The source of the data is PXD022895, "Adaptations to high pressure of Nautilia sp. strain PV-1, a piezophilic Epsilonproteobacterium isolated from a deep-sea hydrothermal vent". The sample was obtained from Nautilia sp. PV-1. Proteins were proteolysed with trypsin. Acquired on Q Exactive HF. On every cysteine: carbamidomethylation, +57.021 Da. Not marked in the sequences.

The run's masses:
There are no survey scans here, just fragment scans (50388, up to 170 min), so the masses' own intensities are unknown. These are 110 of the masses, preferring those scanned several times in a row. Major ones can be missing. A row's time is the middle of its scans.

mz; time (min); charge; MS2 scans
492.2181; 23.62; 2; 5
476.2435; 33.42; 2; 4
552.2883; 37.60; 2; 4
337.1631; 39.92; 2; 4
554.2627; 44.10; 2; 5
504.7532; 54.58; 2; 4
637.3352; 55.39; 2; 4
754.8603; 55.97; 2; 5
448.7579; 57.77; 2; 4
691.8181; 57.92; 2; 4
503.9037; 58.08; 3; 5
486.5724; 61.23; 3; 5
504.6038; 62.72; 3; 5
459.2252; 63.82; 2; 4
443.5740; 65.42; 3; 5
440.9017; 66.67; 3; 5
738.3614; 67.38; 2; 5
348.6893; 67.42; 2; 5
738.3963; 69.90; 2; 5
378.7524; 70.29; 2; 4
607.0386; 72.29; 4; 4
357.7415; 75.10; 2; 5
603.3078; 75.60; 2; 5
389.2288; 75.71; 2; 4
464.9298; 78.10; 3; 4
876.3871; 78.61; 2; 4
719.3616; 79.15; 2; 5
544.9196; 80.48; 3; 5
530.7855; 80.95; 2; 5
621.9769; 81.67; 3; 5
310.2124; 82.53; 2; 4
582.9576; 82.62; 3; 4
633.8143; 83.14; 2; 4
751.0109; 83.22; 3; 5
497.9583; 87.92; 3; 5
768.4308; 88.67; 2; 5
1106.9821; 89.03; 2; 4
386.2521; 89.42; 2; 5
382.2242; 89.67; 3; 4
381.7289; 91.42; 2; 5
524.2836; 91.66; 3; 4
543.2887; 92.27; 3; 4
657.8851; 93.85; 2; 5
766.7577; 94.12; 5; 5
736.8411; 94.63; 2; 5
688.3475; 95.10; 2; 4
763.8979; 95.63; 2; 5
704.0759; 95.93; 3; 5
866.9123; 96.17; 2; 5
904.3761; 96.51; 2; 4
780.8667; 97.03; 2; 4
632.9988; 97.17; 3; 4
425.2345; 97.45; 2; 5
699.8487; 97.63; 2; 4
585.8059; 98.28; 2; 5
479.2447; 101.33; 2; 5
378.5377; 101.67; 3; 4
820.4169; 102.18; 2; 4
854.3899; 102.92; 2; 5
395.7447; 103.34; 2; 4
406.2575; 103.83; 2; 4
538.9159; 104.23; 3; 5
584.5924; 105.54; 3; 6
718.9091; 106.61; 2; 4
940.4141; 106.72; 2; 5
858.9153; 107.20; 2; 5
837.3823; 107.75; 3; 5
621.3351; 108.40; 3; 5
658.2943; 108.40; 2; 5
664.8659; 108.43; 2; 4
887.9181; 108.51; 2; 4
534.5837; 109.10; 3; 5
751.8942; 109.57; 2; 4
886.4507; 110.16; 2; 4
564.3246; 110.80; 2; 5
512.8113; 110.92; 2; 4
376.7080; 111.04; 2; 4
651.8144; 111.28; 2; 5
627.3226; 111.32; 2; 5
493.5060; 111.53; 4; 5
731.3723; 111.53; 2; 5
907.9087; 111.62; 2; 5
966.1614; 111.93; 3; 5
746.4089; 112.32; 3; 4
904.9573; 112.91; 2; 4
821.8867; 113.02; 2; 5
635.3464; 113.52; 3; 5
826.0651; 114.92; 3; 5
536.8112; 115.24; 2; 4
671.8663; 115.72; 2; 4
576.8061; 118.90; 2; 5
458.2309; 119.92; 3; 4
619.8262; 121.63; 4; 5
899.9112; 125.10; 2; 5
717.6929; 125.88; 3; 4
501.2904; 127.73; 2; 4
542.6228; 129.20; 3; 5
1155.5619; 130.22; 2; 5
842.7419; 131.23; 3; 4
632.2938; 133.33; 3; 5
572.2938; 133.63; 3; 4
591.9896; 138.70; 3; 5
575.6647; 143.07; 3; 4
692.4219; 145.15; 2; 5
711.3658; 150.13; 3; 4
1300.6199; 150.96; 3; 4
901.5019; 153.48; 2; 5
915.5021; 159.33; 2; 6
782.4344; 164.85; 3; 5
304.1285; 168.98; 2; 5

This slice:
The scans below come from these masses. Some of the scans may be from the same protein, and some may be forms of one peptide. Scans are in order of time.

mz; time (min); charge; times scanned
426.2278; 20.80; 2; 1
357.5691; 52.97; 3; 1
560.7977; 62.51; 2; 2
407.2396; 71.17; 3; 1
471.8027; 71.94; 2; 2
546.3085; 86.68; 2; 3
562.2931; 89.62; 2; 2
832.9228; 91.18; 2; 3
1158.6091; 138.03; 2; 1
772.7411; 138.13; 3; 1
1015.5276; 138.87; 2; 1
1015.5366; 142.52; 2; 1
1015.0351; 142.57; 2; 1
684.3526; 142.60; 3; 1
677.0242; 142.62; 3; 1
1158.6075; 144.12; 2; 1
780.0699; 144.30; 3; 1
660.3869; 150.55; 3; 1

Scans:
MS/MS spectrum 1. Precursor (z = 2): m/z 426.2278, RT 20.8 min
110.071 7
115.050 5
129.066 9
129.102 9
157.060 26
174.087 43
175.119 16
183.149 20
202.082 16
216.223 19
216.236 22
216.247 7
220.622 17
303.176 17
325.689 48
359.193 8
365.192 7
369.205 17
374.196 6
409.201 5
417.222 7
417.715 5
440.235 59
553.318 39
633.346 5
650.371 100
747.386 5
Assignment: NSPLHQR 99%
From: Aldehyde dehydrogenase (NAMH_1561, B9L6G1, Nautilia profundicola)
Identified fragments: H immonium = 110.07; a2 = 174.09; y1 = 175.12; b2 = 202.08; y2 = 303.18; y5++ = 325.69; y6++ = 369.21; parent-H2O++ = 417.22; parent-NH3++ = 417.72; y3 = 440.24; y4 = 553.32; y5-NH3 = 633.35; y5 = 650.37

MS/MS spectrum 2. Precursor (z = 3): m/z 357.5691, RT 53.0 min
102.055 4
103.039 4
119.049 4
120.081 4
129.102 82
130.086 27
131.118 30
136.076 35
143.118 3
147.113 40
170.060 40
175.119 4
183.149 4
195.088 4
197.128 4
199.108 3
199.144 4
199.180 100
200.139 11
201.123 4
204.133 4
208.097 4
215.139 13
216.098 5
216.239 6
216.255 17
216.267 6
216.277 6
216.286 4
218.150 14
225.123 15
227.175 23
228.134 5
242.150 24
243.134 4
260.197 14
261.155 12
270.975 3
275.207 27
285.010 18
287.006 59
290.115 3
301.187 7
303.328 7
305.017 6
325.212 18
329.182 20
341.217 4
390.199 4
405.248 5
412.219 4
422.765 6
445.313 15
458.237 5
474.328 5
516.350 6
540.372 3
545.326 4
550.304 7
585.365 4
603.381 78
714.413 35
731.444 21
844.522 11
Assignment: IILQSAGIKK 99%
From: Aldehyde dehydrogenase (NAMH_1561, B9L6G1, Nautilia profundicola)
Identified fragments: y1-H2O = 129.10; y1-NH3 = 130.09; y1 = 147.11; a2 = 199.18; QS internal = 216.10; b2 = 227.18; LQ internal = 242.15; y2 = 275.21; LQS internal = 329.18; y8++ = 422.77; y4 = 445.31; y5 = 516.35; y6-H2O = 585.37; y6 = 603.38; y7-NH3 = 714.41; y7 = 731.44; y8 = 844.52

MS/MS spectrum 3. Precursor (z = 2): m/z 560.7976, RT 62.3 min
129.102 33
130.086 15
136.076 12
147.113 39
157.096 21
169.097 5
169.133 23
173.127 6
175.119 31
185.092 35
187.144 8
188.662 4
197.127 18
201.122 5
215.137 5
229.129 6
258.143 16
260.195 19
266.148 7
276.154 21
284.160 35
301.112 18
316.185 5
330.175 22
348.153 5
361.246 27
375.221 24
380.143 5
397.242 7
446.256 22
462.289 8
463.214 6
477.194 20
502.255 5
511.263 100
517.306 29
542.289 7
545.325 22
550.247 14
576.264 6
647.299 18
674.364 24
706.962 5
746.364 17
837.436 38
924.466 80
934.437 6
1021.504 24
Assignment: VPSYEVAVEK 99%
From: Aldehyde dehydrogenase (NAMH_1561, B9L6G1, Nautilia profundicola)
Identified fragments: y1-H2O = 129.10; y1-NH3 = 130.09; Y immonium = 136.08; y1 = 147.11; PS-CO internal = 157.10; a2 = 169.13; PS internal = 185.09; b2 = 197.13; y2-H2O = 258.14; b3-H2O = 266.15; y2 = 276.15; b3 = 284.16; PSY internal = 348.15; y3 = 375.22; SYE internal = 380.14; y4 = 446.26; YEVA internal = 463.21; PSYE internal = 477.19; y9-H2O++ = 502.26; y9++ = 511.26; y5 = 545.33; b5 = 576.26; PSYEVA internal = 647.30; y6 = 674.36; b7 = 746.36; y7 = 837.44; y8 = 924.47; y9 = 1021.50

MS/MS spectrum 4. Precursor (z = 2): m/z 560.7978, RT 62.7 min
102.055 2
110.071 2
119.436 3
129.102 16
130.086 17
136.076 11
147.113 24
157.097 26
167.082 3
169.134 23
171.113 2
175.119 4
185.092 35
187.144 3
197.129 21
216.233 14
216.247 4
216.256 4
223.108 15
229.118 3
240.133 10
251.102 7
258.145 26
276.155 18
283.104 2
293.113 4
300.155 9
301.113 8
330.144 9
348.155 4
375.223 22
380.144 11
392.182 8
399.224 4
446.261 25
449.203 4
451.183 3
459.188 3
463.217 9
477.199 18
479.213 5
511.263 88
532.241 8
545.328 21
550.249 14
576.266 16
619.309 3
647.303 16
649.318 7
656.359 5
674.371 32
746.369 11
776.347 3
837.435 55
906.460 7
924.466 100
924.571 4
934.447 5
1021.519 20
The same precursor as scan 3 and at about the same time. Shared peaks include scan 3's y3, y4, y5, y6, y7, y8, y9 and y9++.
Assignment: VPSYEVAVEK 99%
From: Aldehyde dehydrogenase (NAMH_1561, B9L6G1, Nautilia profundicola)
Identified fragments: E immonium = 102.06; y1-H2O = 129.10; y1-NH3 = 130.09; Y immonium = 136.08; y1 = 147.11; PS-CO internal = 157.10; PS-H2O internal = 167.08; a2 = 169.13; VA internal = 171.11; PS internal = 185.09; b2 = 197.13; SY-CO internal = 223.11; EV internal = 229.12; SY internal = 251.10; y2-H2O = 258.15; y2 = 276.16; YE internal = 293.11; EVA internal = 300.16; PSY-H2O internal = 330.14; PSY internal = 348.16; y3 = 375.22; SYE internal = 380.14; YEV internal = 392.18; EVAV internal = 399.22; y4 = 446.26; YEVA internal = 463.22; PSYE internal = 477.20; SYEV internal = 479.21; y9++ = 511.26; y5 = 545.33; b5 = 576.27; PSYEVA internal = 647.30; y6-H2O = 656.36; y6 = 674.37; b7 = 746.37; y7 = 837.44; y8-H2O = 906.46; y8 = 924.47; y9 = 1021.52

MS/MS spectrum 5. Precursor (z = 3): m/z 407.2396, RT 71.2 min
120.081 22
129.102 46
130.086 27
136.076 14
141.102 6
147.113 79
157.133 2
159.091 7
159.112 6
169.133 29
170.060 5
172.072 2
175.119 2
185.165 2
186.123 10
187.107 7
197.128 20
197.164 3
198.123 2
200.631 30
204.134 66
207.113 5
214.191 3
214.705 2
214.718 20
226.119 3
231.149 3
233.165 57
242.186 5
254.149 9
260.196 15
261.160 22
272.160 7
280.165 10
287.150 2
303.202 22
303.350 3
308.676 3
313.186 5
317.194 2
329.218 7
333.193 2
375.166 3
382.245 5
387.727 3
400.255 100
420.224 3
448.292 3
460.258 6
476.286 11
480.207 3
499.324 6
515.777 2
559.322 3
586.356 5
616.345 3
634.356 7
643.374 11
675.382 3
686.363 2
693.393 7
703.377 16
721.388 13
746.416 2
Assignment: KISFTGSVPVGK 99%
From: Aldehyde dehydrogenase (NAMH_1561, B9L6G1, Nautilia profundicola)
Identified fragments: F immonium = 120.08; y1-H2O = 129.10; y1-NH3 = 130.09; y1 = 147.11; VP-CO internal = 169.13; y2-H2O = 186.12; y2-NH3 = 187.11; VP internal = 197.13; y4++ = 200.63; y2 = 204.13; a2 = 214.19; b2 = 242.19; PVG internal = 254.15; b5-H2O++ = 280.17; y3 = 303.20; b6-H2O++ = 308.68; y7-H2O++ = 313.19; b3 = 329.22; y4-H2O = 382.25; y4 = 400.26; a4 = 448.29; b4 = 476.29; y5 = 499.32; b5-H2O = 559.32; y6 = 586.36; b6-H2O = 616.35; b6 = 634.36; y7 = 643.37; a7 = 693.39; b7-H2O = 703.38; b7 = 721.39

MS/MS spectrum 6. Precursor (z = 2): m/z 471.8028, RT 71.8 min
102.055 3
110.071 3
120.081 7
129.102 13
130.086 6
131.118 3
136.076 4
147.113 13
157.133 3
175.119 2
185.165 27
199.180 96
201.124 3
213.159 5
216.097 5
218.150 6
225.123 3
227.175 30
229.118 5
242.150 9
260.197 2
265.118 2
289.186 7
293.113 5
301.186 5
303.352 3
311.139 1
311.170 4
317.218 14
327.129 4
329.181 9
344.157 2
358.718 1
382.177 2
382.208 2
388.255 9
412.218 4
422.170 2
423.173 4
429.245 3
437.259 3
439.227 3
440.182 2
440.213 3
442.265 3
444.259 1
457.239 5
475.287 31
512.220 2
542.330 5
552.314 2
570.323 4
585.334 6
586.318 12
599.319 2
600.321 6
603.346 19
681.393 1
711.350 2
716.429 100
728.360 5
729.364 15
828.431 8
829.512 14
Against scan 2, the neutral mass is about 128.09 Da lighter. The peaks in common include scan 2's b2 and y1. Shifted by that mass: scan 2's y4 to 317.22 (y3 here), y5 to 388.26 (y4 here), y6 to 475.29 (y5 here), y7 to 603.35 (y6 here), y8 to 716.43 (y7 here).
Assignment: IILQSAGIK 99%
From: Aldehyde dehydrogenase (NAMH_1561, B9L6G1, Nautilia profundicola)
Identified fragments: y1-H2O = 129.10; y1-NH3 = 130.09; y1 = 147.11; a2 = 199.18; QS internal = 216.10; b2 = 227.18; LQ internal = 242.15; y2 = 260.20; LQS-H2O internal = 311.17; y3 = 317.22; LQS internal = 329.18; QSAG internal = 344.16; y7++ = 358.72; y4 = 388.26; ILQS internal = 442.27; y5 = 475.29; y6-H2O = 585.33; y6-NH3 = 586.32; y6 = 603.35; y7 = 716.43; y8 = 829.51

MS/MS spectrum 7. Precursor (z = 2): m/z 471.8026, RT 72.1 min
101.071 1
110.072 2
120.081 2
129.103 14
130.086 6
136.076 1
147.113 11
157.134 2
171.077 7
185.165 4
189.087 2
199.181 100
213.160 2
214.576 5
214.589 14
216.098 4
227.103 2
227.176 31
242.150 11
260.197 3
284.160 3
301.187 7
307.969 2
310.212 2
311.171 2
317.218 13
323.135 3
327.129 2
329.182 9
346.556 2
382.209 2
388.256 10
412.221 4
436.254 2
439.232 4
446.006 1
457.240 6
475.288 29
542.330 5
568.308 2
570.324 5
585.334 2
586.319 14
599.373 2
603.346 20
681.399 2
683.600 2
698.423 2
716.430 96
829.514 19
The same precursor as scan 6 and at about the same time. Shared peaks include that scan's y1, y2, y3, y4, y5, y6, y7 and y8.
Assignment: IILQSAGIK 99%
From: Aldehyde dehydrogenase (NAMH_1561, B9L6G1, Nautilia profundicola)
Identified fragments: Q immonium = 101.07; y1-H2O = 129.10; y1-NH3 = 130.09; y1 = 147.11; a2 = 199.18; QS internal = 216.10; b2 = 227.18; LQ internal = 242.15; y2 = 260.20; LQS-H2O internal = 311.17; y3 = 317.22; LQS internal = 329.18; y4 = 388.26; y5 = 475.29; y6-H2O = 585.33; y6-NH3 = 586.32; y6 = 603.35; y7-H2O = 698.42; y7 = 716.43; y8 = 829.51

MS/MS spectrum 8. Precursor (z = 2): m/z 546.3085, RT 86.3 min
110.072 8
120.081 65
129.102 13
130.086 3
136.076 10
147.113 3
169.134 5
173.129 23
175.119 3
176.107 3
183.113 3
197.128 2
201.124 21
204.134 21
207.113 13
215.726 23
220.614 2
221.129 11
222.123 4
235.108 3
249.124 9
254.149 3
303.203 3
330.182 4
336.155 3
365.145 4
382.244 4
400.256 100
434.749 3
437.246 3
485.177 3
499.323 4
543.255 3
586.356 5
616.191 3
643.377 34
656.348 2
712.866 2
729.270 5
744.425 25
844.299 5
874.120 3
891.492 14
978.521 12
Relative to scan 5, the neutral mass is about 128.09 Da lighter. Shared peaks include that scan's y1, y2, y3, y4, y5, y6 and y7. Shifted by that mass: scan 5's b3 to 201.12 (b2 here).
Assignment: ISFTGSVPVGK 99%
From: Aldehyde dehydrogenase (NAMH_1561, B9L6G1, Nautilia profundicola)
Identified fragments: F immonium = 120.08; y1-H2O = 129.10; y1-NH3 = 130.09; y1 = 147.11; VP-CO internal = 169.13; a2 = 173.13; b2-H2O = 183.11; VP internal = 197.13; b2 = 201.12; y2 = 204.13; SF-CO internal = 207.11; FT-CO internal = 221.13; SF internal = 235.11; FT internal = 249.12; PVG internal = 254.15; y3 = 303.20; b3-H2O = 330.18; SFT internal = 336.16; y4-H2O = 382.24; y4 = 400.26; y9-H2O++ = 437.25; y5 = 499.32; y6 = 586.36; y7 = 643.38; y8 = 744.43; y9 = 891.49; y10 = 978.52

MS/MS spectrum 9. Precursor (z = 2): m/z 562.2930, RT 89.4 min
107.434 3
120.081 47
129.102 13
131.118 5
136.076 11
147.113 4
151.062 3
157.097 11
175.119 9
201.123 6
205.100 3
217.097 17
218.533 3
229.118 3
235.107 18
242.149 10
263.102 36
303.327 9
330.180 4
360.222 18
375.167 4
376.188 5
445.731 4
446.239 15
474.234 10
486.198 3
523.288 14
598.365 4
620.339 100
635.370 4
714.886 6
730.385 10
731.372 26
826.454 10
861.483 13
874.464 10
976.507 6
Assignment: FDIQPYGGVK 99%
From: Aldehyde dehydrogenase (NAMH_1561, B9L6G1, Nautilia profundicola)
Identified fragments: F immonium = 120.08; y1-H2O = 129.10; Y immonium = 136.08; y1 = 147.11; GV internal = 157.10; DI-CO internal = 201.12; DI internal = 229.12; a2 = 235.11; IQ internal = 242.15; b2 = 263.10; y4 = 360.22; PYGG internal = 375.17; b3 = 376.19; PYGGV internal = 474.23; y5 = 523.29; y6 = 620.34; y7-NH3 = 731.37; y8 = 861.48; y9 = 976.51

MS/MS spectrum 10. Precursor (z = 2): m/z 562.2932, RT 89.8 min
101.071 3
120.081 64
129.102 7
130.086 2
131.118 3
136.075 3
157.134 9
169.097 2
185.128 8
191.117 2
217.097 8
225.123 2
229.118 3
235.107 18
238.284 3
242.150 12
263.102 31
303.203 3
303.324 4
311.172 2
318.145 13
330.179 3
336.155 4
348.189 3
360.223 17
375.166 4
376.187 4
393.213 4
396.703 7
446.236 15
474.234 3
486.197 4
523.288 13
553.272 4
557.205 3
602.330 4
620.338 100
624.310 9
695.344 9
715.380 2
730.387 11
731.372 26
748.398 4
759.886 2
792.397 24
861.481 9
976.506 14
The same precursor as scan 9 and at about the same time. Recurring here: scan 9's b2, b3, y4, y5, y6, y8 and y9.
Assignment: FDIQPYGGVK 99%
From: Aldehyde dehydrogenase (NAMH_1561, B9L6G1, Nautilia profundicola)
Identified fragments: Q immonium = 101.07; F immonium = 120.08; y1-H2O = 129.10; y1-NH3 = 130.09; Y immonium = 136.08; DI internal = 229.12; a2 = 235.11; IQ internal = 242.15; b2 = 263.10; y3 = 303.20; PYG internal = 318.15; a3 = 348.19; y4 = 360.22; PYGG internal = 375.17; b3 = 376.19; PYGGV internal = 474.23; y5 = 523.29; y6 = 620.34; y7-NH3 = 731.37; y7 = 748.40; y8 = 861.48; y9 = 976.51

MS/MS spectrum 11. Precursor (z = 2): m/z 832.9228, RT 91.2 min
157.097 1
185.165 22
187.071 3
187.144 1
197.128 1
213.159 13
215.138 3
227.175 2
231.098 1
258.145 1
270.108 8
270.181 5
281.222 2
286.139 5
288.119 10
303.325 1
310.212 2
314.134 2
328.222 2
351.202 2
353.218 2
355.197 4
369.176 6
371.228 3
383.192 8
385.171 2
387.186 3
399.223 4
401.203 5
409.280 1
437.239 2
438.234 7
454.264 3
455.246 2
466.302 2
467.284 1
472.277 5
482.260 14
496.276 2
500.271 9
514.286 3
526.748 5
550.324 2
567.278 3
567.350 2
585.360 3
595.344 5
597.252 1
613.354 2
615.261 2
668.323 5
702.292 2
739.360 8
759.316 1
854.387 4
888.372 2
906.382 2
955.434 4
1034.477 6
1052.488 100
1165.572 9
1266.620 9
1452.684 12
Assignment: IVGETIPTDATESGFK 99%
From: Aldehyde dehydrogenase (NAMH_1561, B9L6G1, Nautilia profundicola)
Identified fragments: VG internal = 157.10; a2 = 185.17; GE internal = 187.07; TI-CO internal = 187.14; TI-H2O internal = 197.13; b2 = 213.16; TI internal = 215.14; ET internal = 231.10; GET-H2O internal = 270.11; b3 = 270.18; VGE internal = 286.14; GET internal = 288.12; PTD internal = 314.13; y3 = 351.20; a4 = 371.23; PTDA internal = 385.17; VGET internal = 387.19; b4 = 399.22; GETI internal = 401.20; y4 = 438.23; a5 = 472.28; b5-H2O = 482.26; b5 = 500.27; y10++ = 526.75; y5 = 567.28; a6 = 585.36; b6-H2O = 595.34; b6 = 613.35; PTDATE internal = 615.26; y6 = 668.32; y7 = 739.36; y8 = 854.39; y9 = 955.43; y10-H2O = 1034.48; y10 = 1052.49; y11 = 1165.57; y12 = 1266.62; y14 = 1452.68

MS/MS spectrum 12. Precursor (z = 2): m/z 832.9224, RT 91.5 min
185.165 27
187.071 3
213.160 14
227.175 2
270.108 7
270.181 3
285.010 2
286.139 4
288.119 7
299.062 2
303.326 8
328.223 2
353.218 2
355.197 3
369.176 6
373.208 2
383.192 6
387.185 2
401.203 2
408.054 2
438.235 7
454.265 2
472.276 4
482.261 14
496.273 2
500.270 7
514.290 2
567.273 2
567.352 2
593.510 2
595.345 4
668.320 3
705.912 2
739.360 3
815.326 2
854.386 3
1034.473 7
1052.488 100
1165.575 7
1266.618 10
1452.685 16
Same precursor as scan 11 and at about the same time. Recurring here: that scan's y5, y6, y7, y8, y10, y11, y12 and y14.
Assignment: IVGETIPTDATESGFK 99%
From: Aldehyde dehydrogenase (NAMH_1561, B9L6G1, Nautilia profundicola)
Identified fragments: a2 = 185.17; GE internal = 187.07; b2 = 213.16; GET-H2O internal = 270.11; b3 = 270.18; VGE internal = 286.14; GET internal = 288.12; VGET internal = 387.19; GETI internal = 401.20; y4 = 438.24; a5 = 472.28; b5-H2O = 482.26; b5 = 500.27; y5 = 567.27; b6-H2O = 595.35; y6 = 668.32; y7 = 739.36; y8 = 854.39; y10-H2O = 1034.47; y10 = 1052.49; y11 = 1165.58; y12 = 1266.62; y14 = 1452.69

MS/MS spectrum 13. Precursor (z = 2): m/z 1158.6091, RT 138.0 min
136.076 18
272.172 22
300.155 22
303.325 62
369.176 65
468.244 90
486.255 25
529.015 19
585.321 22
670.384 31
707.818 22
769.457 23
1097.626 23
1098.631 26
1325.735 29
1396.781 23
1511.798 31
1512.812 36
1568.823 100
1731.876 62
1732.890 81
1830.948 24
Assignment: DALSVVYGDAEVGSALVTSPIPR 99%
From: Aldehyde dehydrogenase (NAMH_1561, B9L6G1, Nautilia profundicola)
Identified fragments: Y immonium = 136.08; y2 = 272.17; b3 = 300.16; b4-H2O = 369.18; b5-H2O = 468.24; b5 = 486.26; b6 = 585.32; y6 = 670.38; y7 = 769.46; y11 = 1097.63; y11 iso1 = 1098.63; y13 = 1325.74; y14 = 1396.78; y15 = 1511.80; y15 iso1 = 1512.81; y16 = 1568.82; y17 = 1731.88; y17 iso1 = 1732.89; y18 = 1830.95

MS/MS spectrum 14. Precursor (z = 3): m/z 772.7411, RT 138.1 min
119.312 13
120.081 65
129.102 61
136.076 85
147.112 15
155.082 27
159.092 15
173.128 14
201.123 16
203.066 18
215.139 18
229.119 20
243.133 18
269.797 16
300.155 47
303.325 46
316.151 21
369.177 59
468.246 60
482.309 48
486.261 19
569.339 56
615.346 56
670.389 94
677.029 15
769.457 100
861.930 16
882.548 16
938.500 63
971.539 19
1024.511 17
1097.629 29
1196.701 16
The same neutral mass as scan 13, at another charge and at about the same time. Recurring here: scan 13's b3, b5, y6, y7 and y11.
Assignment: DALSVVYGDAEVGSALVTSPIPR 90%
From: Aldehyde dehydrogenase (NAMH_1561, B9L6G1, Nautilia profundicola)
Identified fragments: Y immonium = 136.08; LS-CO internal = 173.13; LS internal = 201.12; EV internal = 229.12; b3 = 300.16; b4-H2O = 369.18; b5-H2O = 468.25; y4 = 482.31; b5 = 486.26; y5 = 569.34; y6 = 670.39; y7 = 769.46; y8 = 882.55; y11 = 1097.63; y12 = 1196.70

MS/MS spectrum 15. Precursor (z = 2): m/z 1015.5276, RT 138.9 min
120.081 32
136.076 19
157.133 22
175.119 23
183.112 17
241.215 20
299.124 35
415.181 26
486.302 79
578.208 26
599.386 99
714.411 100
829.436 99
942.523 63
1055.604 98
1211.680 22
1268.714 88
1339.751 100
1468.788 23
Assignment: AIDDFEAGGVIIN[Deamidated]DIPTLR 99%
From: Aldehyde dehydrogenase (NAMH_1561, B9L6G1, Nautilia profundicola)
Identified fragments: F immonium = 120.08; a2 = 157.13; y1 = 175.12; b4 = 415.18; y4 = 486.30; y5 = 599.39; y6 = 714.41; y7 = 829.44; y8 = 942.52; y9 = 1055.60; y12 = 1268.71; y13 = 1339.75; y14 = 1468.79

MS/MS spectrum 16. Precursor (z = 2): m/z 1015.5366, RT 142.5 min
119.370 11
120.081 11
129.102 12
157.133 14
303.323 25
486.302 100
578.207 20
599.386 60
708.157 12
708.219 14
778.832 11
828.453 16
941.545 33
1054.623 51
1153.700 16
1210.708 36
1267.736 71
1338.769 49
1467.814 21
Assignment: AIDDFEAGGVIINDIPTLR as its M+1 isotope 99%
From: Aldehyde dehydrogenase (NAMH_1561, B9L6G1, Nautilia profundicola)
Identified fragments: F immonium = 120.08; a2 = 157.13; y4 = 486.30; y5 = 599.39; y7 = 828.45; y8 = 941.55; y9 = 1054.62; y10 = 1153.70; y11 = 1210.71; y12 = 1267.74; y13 = 1338.77; y14 = 1467.81

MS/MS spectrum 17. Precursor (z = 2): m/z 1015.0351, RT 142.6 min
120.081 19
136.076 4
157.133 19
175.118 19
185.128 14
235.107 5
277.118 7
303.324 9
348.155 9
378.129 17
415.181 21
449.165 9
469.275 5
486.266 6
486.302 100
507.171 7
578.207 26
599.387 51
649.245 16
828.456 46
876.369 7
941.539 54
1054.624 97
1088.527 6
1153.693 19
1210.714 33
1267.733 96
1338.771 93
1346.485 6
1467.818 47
Compared with scan 15, this peptide measures about 0.98 Da lighter. Recurring here: that scan's b4, y1, y4 and y5. Moved by the same mass: that scan's y7 to 828.46, y8 to 941.54, y9 to 1054.62, y12 to 1267.73, y13 to 1338.77.
Assignment: AIDDFEAGGVIINDIPTLR 99%
From: Aldehyde dehydrogenase (NAMH_1561, B9L6G1, Nautilia profundicola)
Identified fragments: F immonium = 120.08; a2 = 157.13; y1 = 175.12; b2 = 185.13; FE internal = 277.12; FEA internal = 348.16; DDF internal = 378.13; b4 = 415.18; y4-NH3 = 469.28; y4 = 486.30; DDFE internal = 507.17; y5 = 599.39; y7 = 828.46; b9 = 876.37; y8 = 941.54; y9 = 1054.62; b11 = 1088.53; y10 = 1153.69; y11 = 1210.71; y12 = 1267.73; y13 = 1338.77; y14 = 1467.82

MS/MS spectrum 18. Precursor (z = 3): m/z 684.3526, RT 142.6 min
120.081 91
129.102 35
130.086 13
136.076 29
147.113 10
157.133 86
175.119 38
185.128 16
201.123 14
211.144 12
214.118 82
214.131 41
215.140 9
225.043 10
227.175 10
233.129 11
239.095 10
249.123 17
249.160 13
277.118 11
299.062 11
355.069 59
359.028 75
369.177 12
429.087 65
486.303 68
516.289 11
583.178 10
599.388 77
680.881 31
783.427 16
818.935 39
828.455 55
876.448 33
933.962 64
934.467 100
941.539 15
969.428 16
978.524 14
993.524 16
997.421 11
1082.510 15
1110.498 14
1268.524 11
Against scan 17, the neutral mass is about 21.98 Da heavier. The peaks in common include scan 17's b2, y1, y4, y5, y7 and y8. Shifted by that mass: scan 17's b11 to 1110.50.
Assignment: AIDDFEAGGVIINDIPTLR + a sodium ion in place of a proton (+21.982 Da) (site open) 90%
From: Aldehyde dehydrogenase (NAMH_1561, B9L6G1, Nautilia profundicola)
Identified fragments: F immonium = 120.08; a2 = 157.13; y1 = 175.12; b2 = 185.13; IP internal = 211.14; GGV internal = 214.12; TL internal = 215.14; II internal = 227.18; y4 = 486.30; y5 = 599.39; y15++ = 818.94; y7 = 828.46; y16++ = 876.45; y17++ = 933.96; y17++ iso1 = 934.47; y8 = 941.54; a10 = 969.43; b10 = 997.42; a11 = 1082.51; b11 = 1110.50

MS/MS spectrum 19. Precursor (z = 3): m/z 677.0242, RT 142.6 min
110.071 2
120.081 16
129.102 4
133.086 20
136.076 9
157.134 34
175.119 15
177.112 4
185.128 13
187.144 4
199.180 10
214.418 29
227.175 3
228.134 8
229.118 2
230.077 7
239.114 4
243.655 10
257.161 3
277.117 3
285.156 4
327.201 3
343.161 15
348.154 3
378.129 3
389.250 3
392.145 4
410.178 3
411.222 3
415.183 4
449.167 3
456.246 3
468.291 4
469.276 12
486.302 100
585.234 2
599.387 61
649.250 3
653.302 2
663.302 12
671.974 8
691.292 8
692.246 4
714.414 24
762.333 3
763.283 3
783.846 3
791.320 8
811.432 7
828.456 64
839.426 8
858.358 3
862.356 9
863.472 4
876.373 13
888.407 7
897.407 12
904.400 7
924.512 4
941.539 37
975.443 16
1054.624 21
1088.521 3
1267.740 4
The same neutral mass as scan 17, at another charge and at about the same time. Shared peaks include that scan's b11, y1, y4, y5, y7, y8, y9 and y12.
Assignment: AIDDFEAGGVIINDIPTLR 99%
From: Aldehyde dehydrogenase (NAMH_1561, B9L6G1, Nautilia profundicola)
Identified fragments: F immonium = 120.08; a2 = 157.13; y1 = 175.12; b2 = 185.13; II-CO internal = 199.18; II internal = 227.18; IN internal = 228.13; ID internal = 229.12; ND internal = 230.08; y4++ = 243.66; FE internal = 277.12; AGGV internal = 285.16; GGVI internal = 327.20; IND internal = 343.16; FEA internal = 348.15; DDF internal = 378.13; y3 = 389.25; DFE internal = 392.15; b4 = 415.18; IIND internal = 456.25; y4-H2O = 468.29; y4-NH3 = 469.28; y4 = 486.30; y5 = 599.39; a6 = 663.30; b6 = 691.29; y6 = 714.41; b7 = 762.33; y7-NH3 = 811.43; y7 = 828.46; b9-H2O = 858.36; b9 = 876.37; y8-NH3 = 924.51; y8 = 941.54; b10 = 975.44; y9 = 1054.62; b11 = 1088.52; y12 = 1267.74

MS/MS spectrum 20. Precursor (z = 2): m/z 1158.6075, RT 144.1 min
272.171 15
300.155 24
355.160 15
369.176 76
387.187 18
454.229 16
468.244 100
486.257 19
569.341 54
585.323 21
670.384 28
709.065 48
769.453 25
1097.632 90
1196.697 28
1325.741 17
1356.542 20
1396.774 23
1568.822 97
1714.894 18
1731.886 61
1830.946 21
Same neutral mass as scan 14, at another charge, but 6 min later. The peaks in common include scan 14's b3, b5, y5, y6, y7, y11 and y12.
Assignment: DALSVVYGDAEVGSALVTSPIPR 99%
From: Aldehyde dehydrogenase (NAMH_1561, B9L6G1, Nautilia profundicola)
Identified fragments: y2 = 272.17; b3 = 300.16; b4-H2O = 369.18; b4 = 387.19; b5-H2O = 468.24; b5 = 486.26; y5 = 569.34; b6 = 585.32; y6 = 670.38; y7 = 769.45; y11 = 1097.63; y12 = 1196.70; y13 = 1325.74; y14 = 1396.77; y16 = 1568.82; y17 = 1731.89; y18 = 1830.95

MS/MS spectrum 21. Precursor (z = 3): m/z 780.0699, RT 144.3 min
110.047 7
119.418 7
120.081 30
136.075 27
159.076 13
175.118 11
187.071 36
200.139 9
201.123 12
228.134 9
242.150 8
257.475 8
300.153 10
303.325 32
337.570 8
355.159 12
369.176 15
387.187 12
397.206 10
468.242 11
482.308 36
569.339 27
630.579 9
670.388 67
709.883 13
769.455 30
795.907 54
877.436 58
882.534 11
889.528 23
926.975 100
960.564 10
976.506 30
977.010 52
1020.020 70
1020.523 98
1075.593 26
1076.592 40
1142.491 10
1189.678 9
Relative to scan 13, the neutral mass is about 21.98 Da heavier. Shared peaks include scan 13's b3, y6 and y7.
Assignment: DALSVVYGDAEVGSALVTSPIPR + a sodium ion in place of a proton (+21.982 Da) (site open) 90%
From: Aldehyde dehydrogenase (NAMH_1561, B9L6G1, Nautilia profundicola)
Identified fragments: Y immonium = 136.08; a2 = 159.08; y1 = 175.12; b2 = 187.07; LS internal = 201.12; b3 = 300.15; b4-H2O = 369.18; b4 = 387.19; b5-H2O = 468.24; y4 = 482.31; y5 = 569.34; y6 = 670.39; y14++ = 709.88; y7 = 769.46; y16++ = 795.91; y17++ = 877.44; y8 = 882.53; y18++ = 926.98; y19++ = 976.51; y19++ iso1 = 977.01; y20++ = 1020.02; y20++ iso1 = 1020.52; b11 = 1142.49

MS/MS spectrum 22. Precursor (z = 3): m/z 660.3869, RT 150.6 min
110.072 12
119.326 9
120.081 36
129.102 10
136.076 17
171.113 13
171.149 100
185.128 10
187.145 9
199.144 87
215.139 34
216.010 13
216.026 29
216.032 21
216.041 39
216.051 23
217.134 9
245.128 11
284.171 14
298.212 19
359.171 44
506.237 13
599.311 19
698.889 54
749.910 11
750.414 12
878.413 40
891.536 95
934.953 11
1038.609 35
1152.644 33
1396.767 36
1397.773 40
Assignment: VVVAITPFNFPLNLVAHK 90%
From: Aldehyde dehydrogenase (NAMH_1561, B9L6G1, Nautilia profundicola)
Identified fragments: H immonium = 110.07; F immonium = 120.08; y1-H2O = 129.10; VA internal = 171.11; a2 = 171.15; AI internal = 185.13; IT-CO internal = 187.15; b2 = 199.14; IT internal = 215.14; PF-CO internal = 217.13; PF internal = 245.13; y2 = 284.17; b3 = 298.21; PFN internal = 359.17; PFNF internal = 506.24; y12++ = 698.89; y8 = 891.54; y9 = 1038.61; y10 = 1152.64; y12 = 1396.77; y12 iso1 = 1397.77

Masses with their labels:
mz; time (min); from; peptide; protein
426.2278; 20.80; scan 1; NSPLHQR; Aldehyde dehydrogenase (B9L6G1)
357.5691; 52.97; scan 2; IILQSAGIKK; Aldehyde dehydrogenase (B9L6G1)
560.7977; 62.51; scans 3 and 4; VPSYEVAVEK; Aldehyde dehydrogenase (B9L6G1)
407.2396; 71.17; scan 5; KISFTGSVPVGK; Aldehyde dehydrogenase (B9L6G1)
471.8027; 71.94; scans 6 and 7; IILQSAGIK; Aldehyde dehydrogenase (B9L6G1)
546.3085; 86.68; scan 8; ISFTGSVPVGK; Aldehyde dehydrogenase (B9L6G1)
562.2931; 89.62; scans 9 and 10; FDIQPYGGVK; Aldehyde dehydrogenase (B9L6G1)
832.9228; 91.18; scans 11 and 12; IVGETIPTDATESGFK; Aldehyde dehydrogenase (B9L6G1)
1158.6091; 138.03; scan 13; DALSVVYGDAEVGSALVTSPIPR; Aldehyde dehydrogenase (B9L6G1)
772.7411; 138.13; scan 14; DALSVVYGDAEVGSALVTSPIPR; Aldehyde dehydrogenase (B9L6G1)
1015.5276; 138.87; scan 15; AIDDFEAGGVIIN[Deamidated]DIPTLR; Aldehyde dehydrogenase (B9L6G1)
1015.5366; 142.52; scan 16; AIDDFEAGGVIINDIPTLR as its M+1 isotope; Aldehyde dehydrogenase (B9L6G1)
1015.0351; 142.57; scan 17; AIDDFEAGGVIINDIPTLR; Aldehyde dehydrogenase (B9L6G1)
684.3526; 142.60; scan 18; AIDDFEAGGVIINDIPTLR with a sodium ion in place of a proton (+21.982 Da); the site is not settled; Aldehyde dehydrogenase (B9L6G1)
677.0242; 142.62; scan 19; AIDDFEAGGVIINDIPTLR; Aldehyde dehydrogenase (B9L6G1)
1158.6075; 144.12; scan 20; DALSVVYGDAEVGSALVTSPIPR; Aldehyde dehydrogenase (B9L6G1)
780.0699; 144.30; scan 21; DALSVVYGDAEVGSALVTSPIPR and a sodium ion in place of a proton (+21.982 Da), position not fixed by the fragments; Aldehyde dehydrogenase (B9L6G1)
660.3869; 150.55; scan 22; VVVAITPFNFPLNLVAHK; Aldehyde dehydrogenase (B9L6G1)

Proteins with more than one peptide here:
- Scans 1, 2, 3, 4, 5, 6, 7, 8, 9, 10, 11, 12, 13, 14, 15, 16, 17, 18, 19, 20, 21 and 22: 11 peptides of Aldehyde dehydrogenase (NAMH_1561, B9L6G1, Nautilia profundicola). These scans cover residues 57-63, 117-132, 144-161, 200-244, 387-396 and 419-447 of its 472 residues.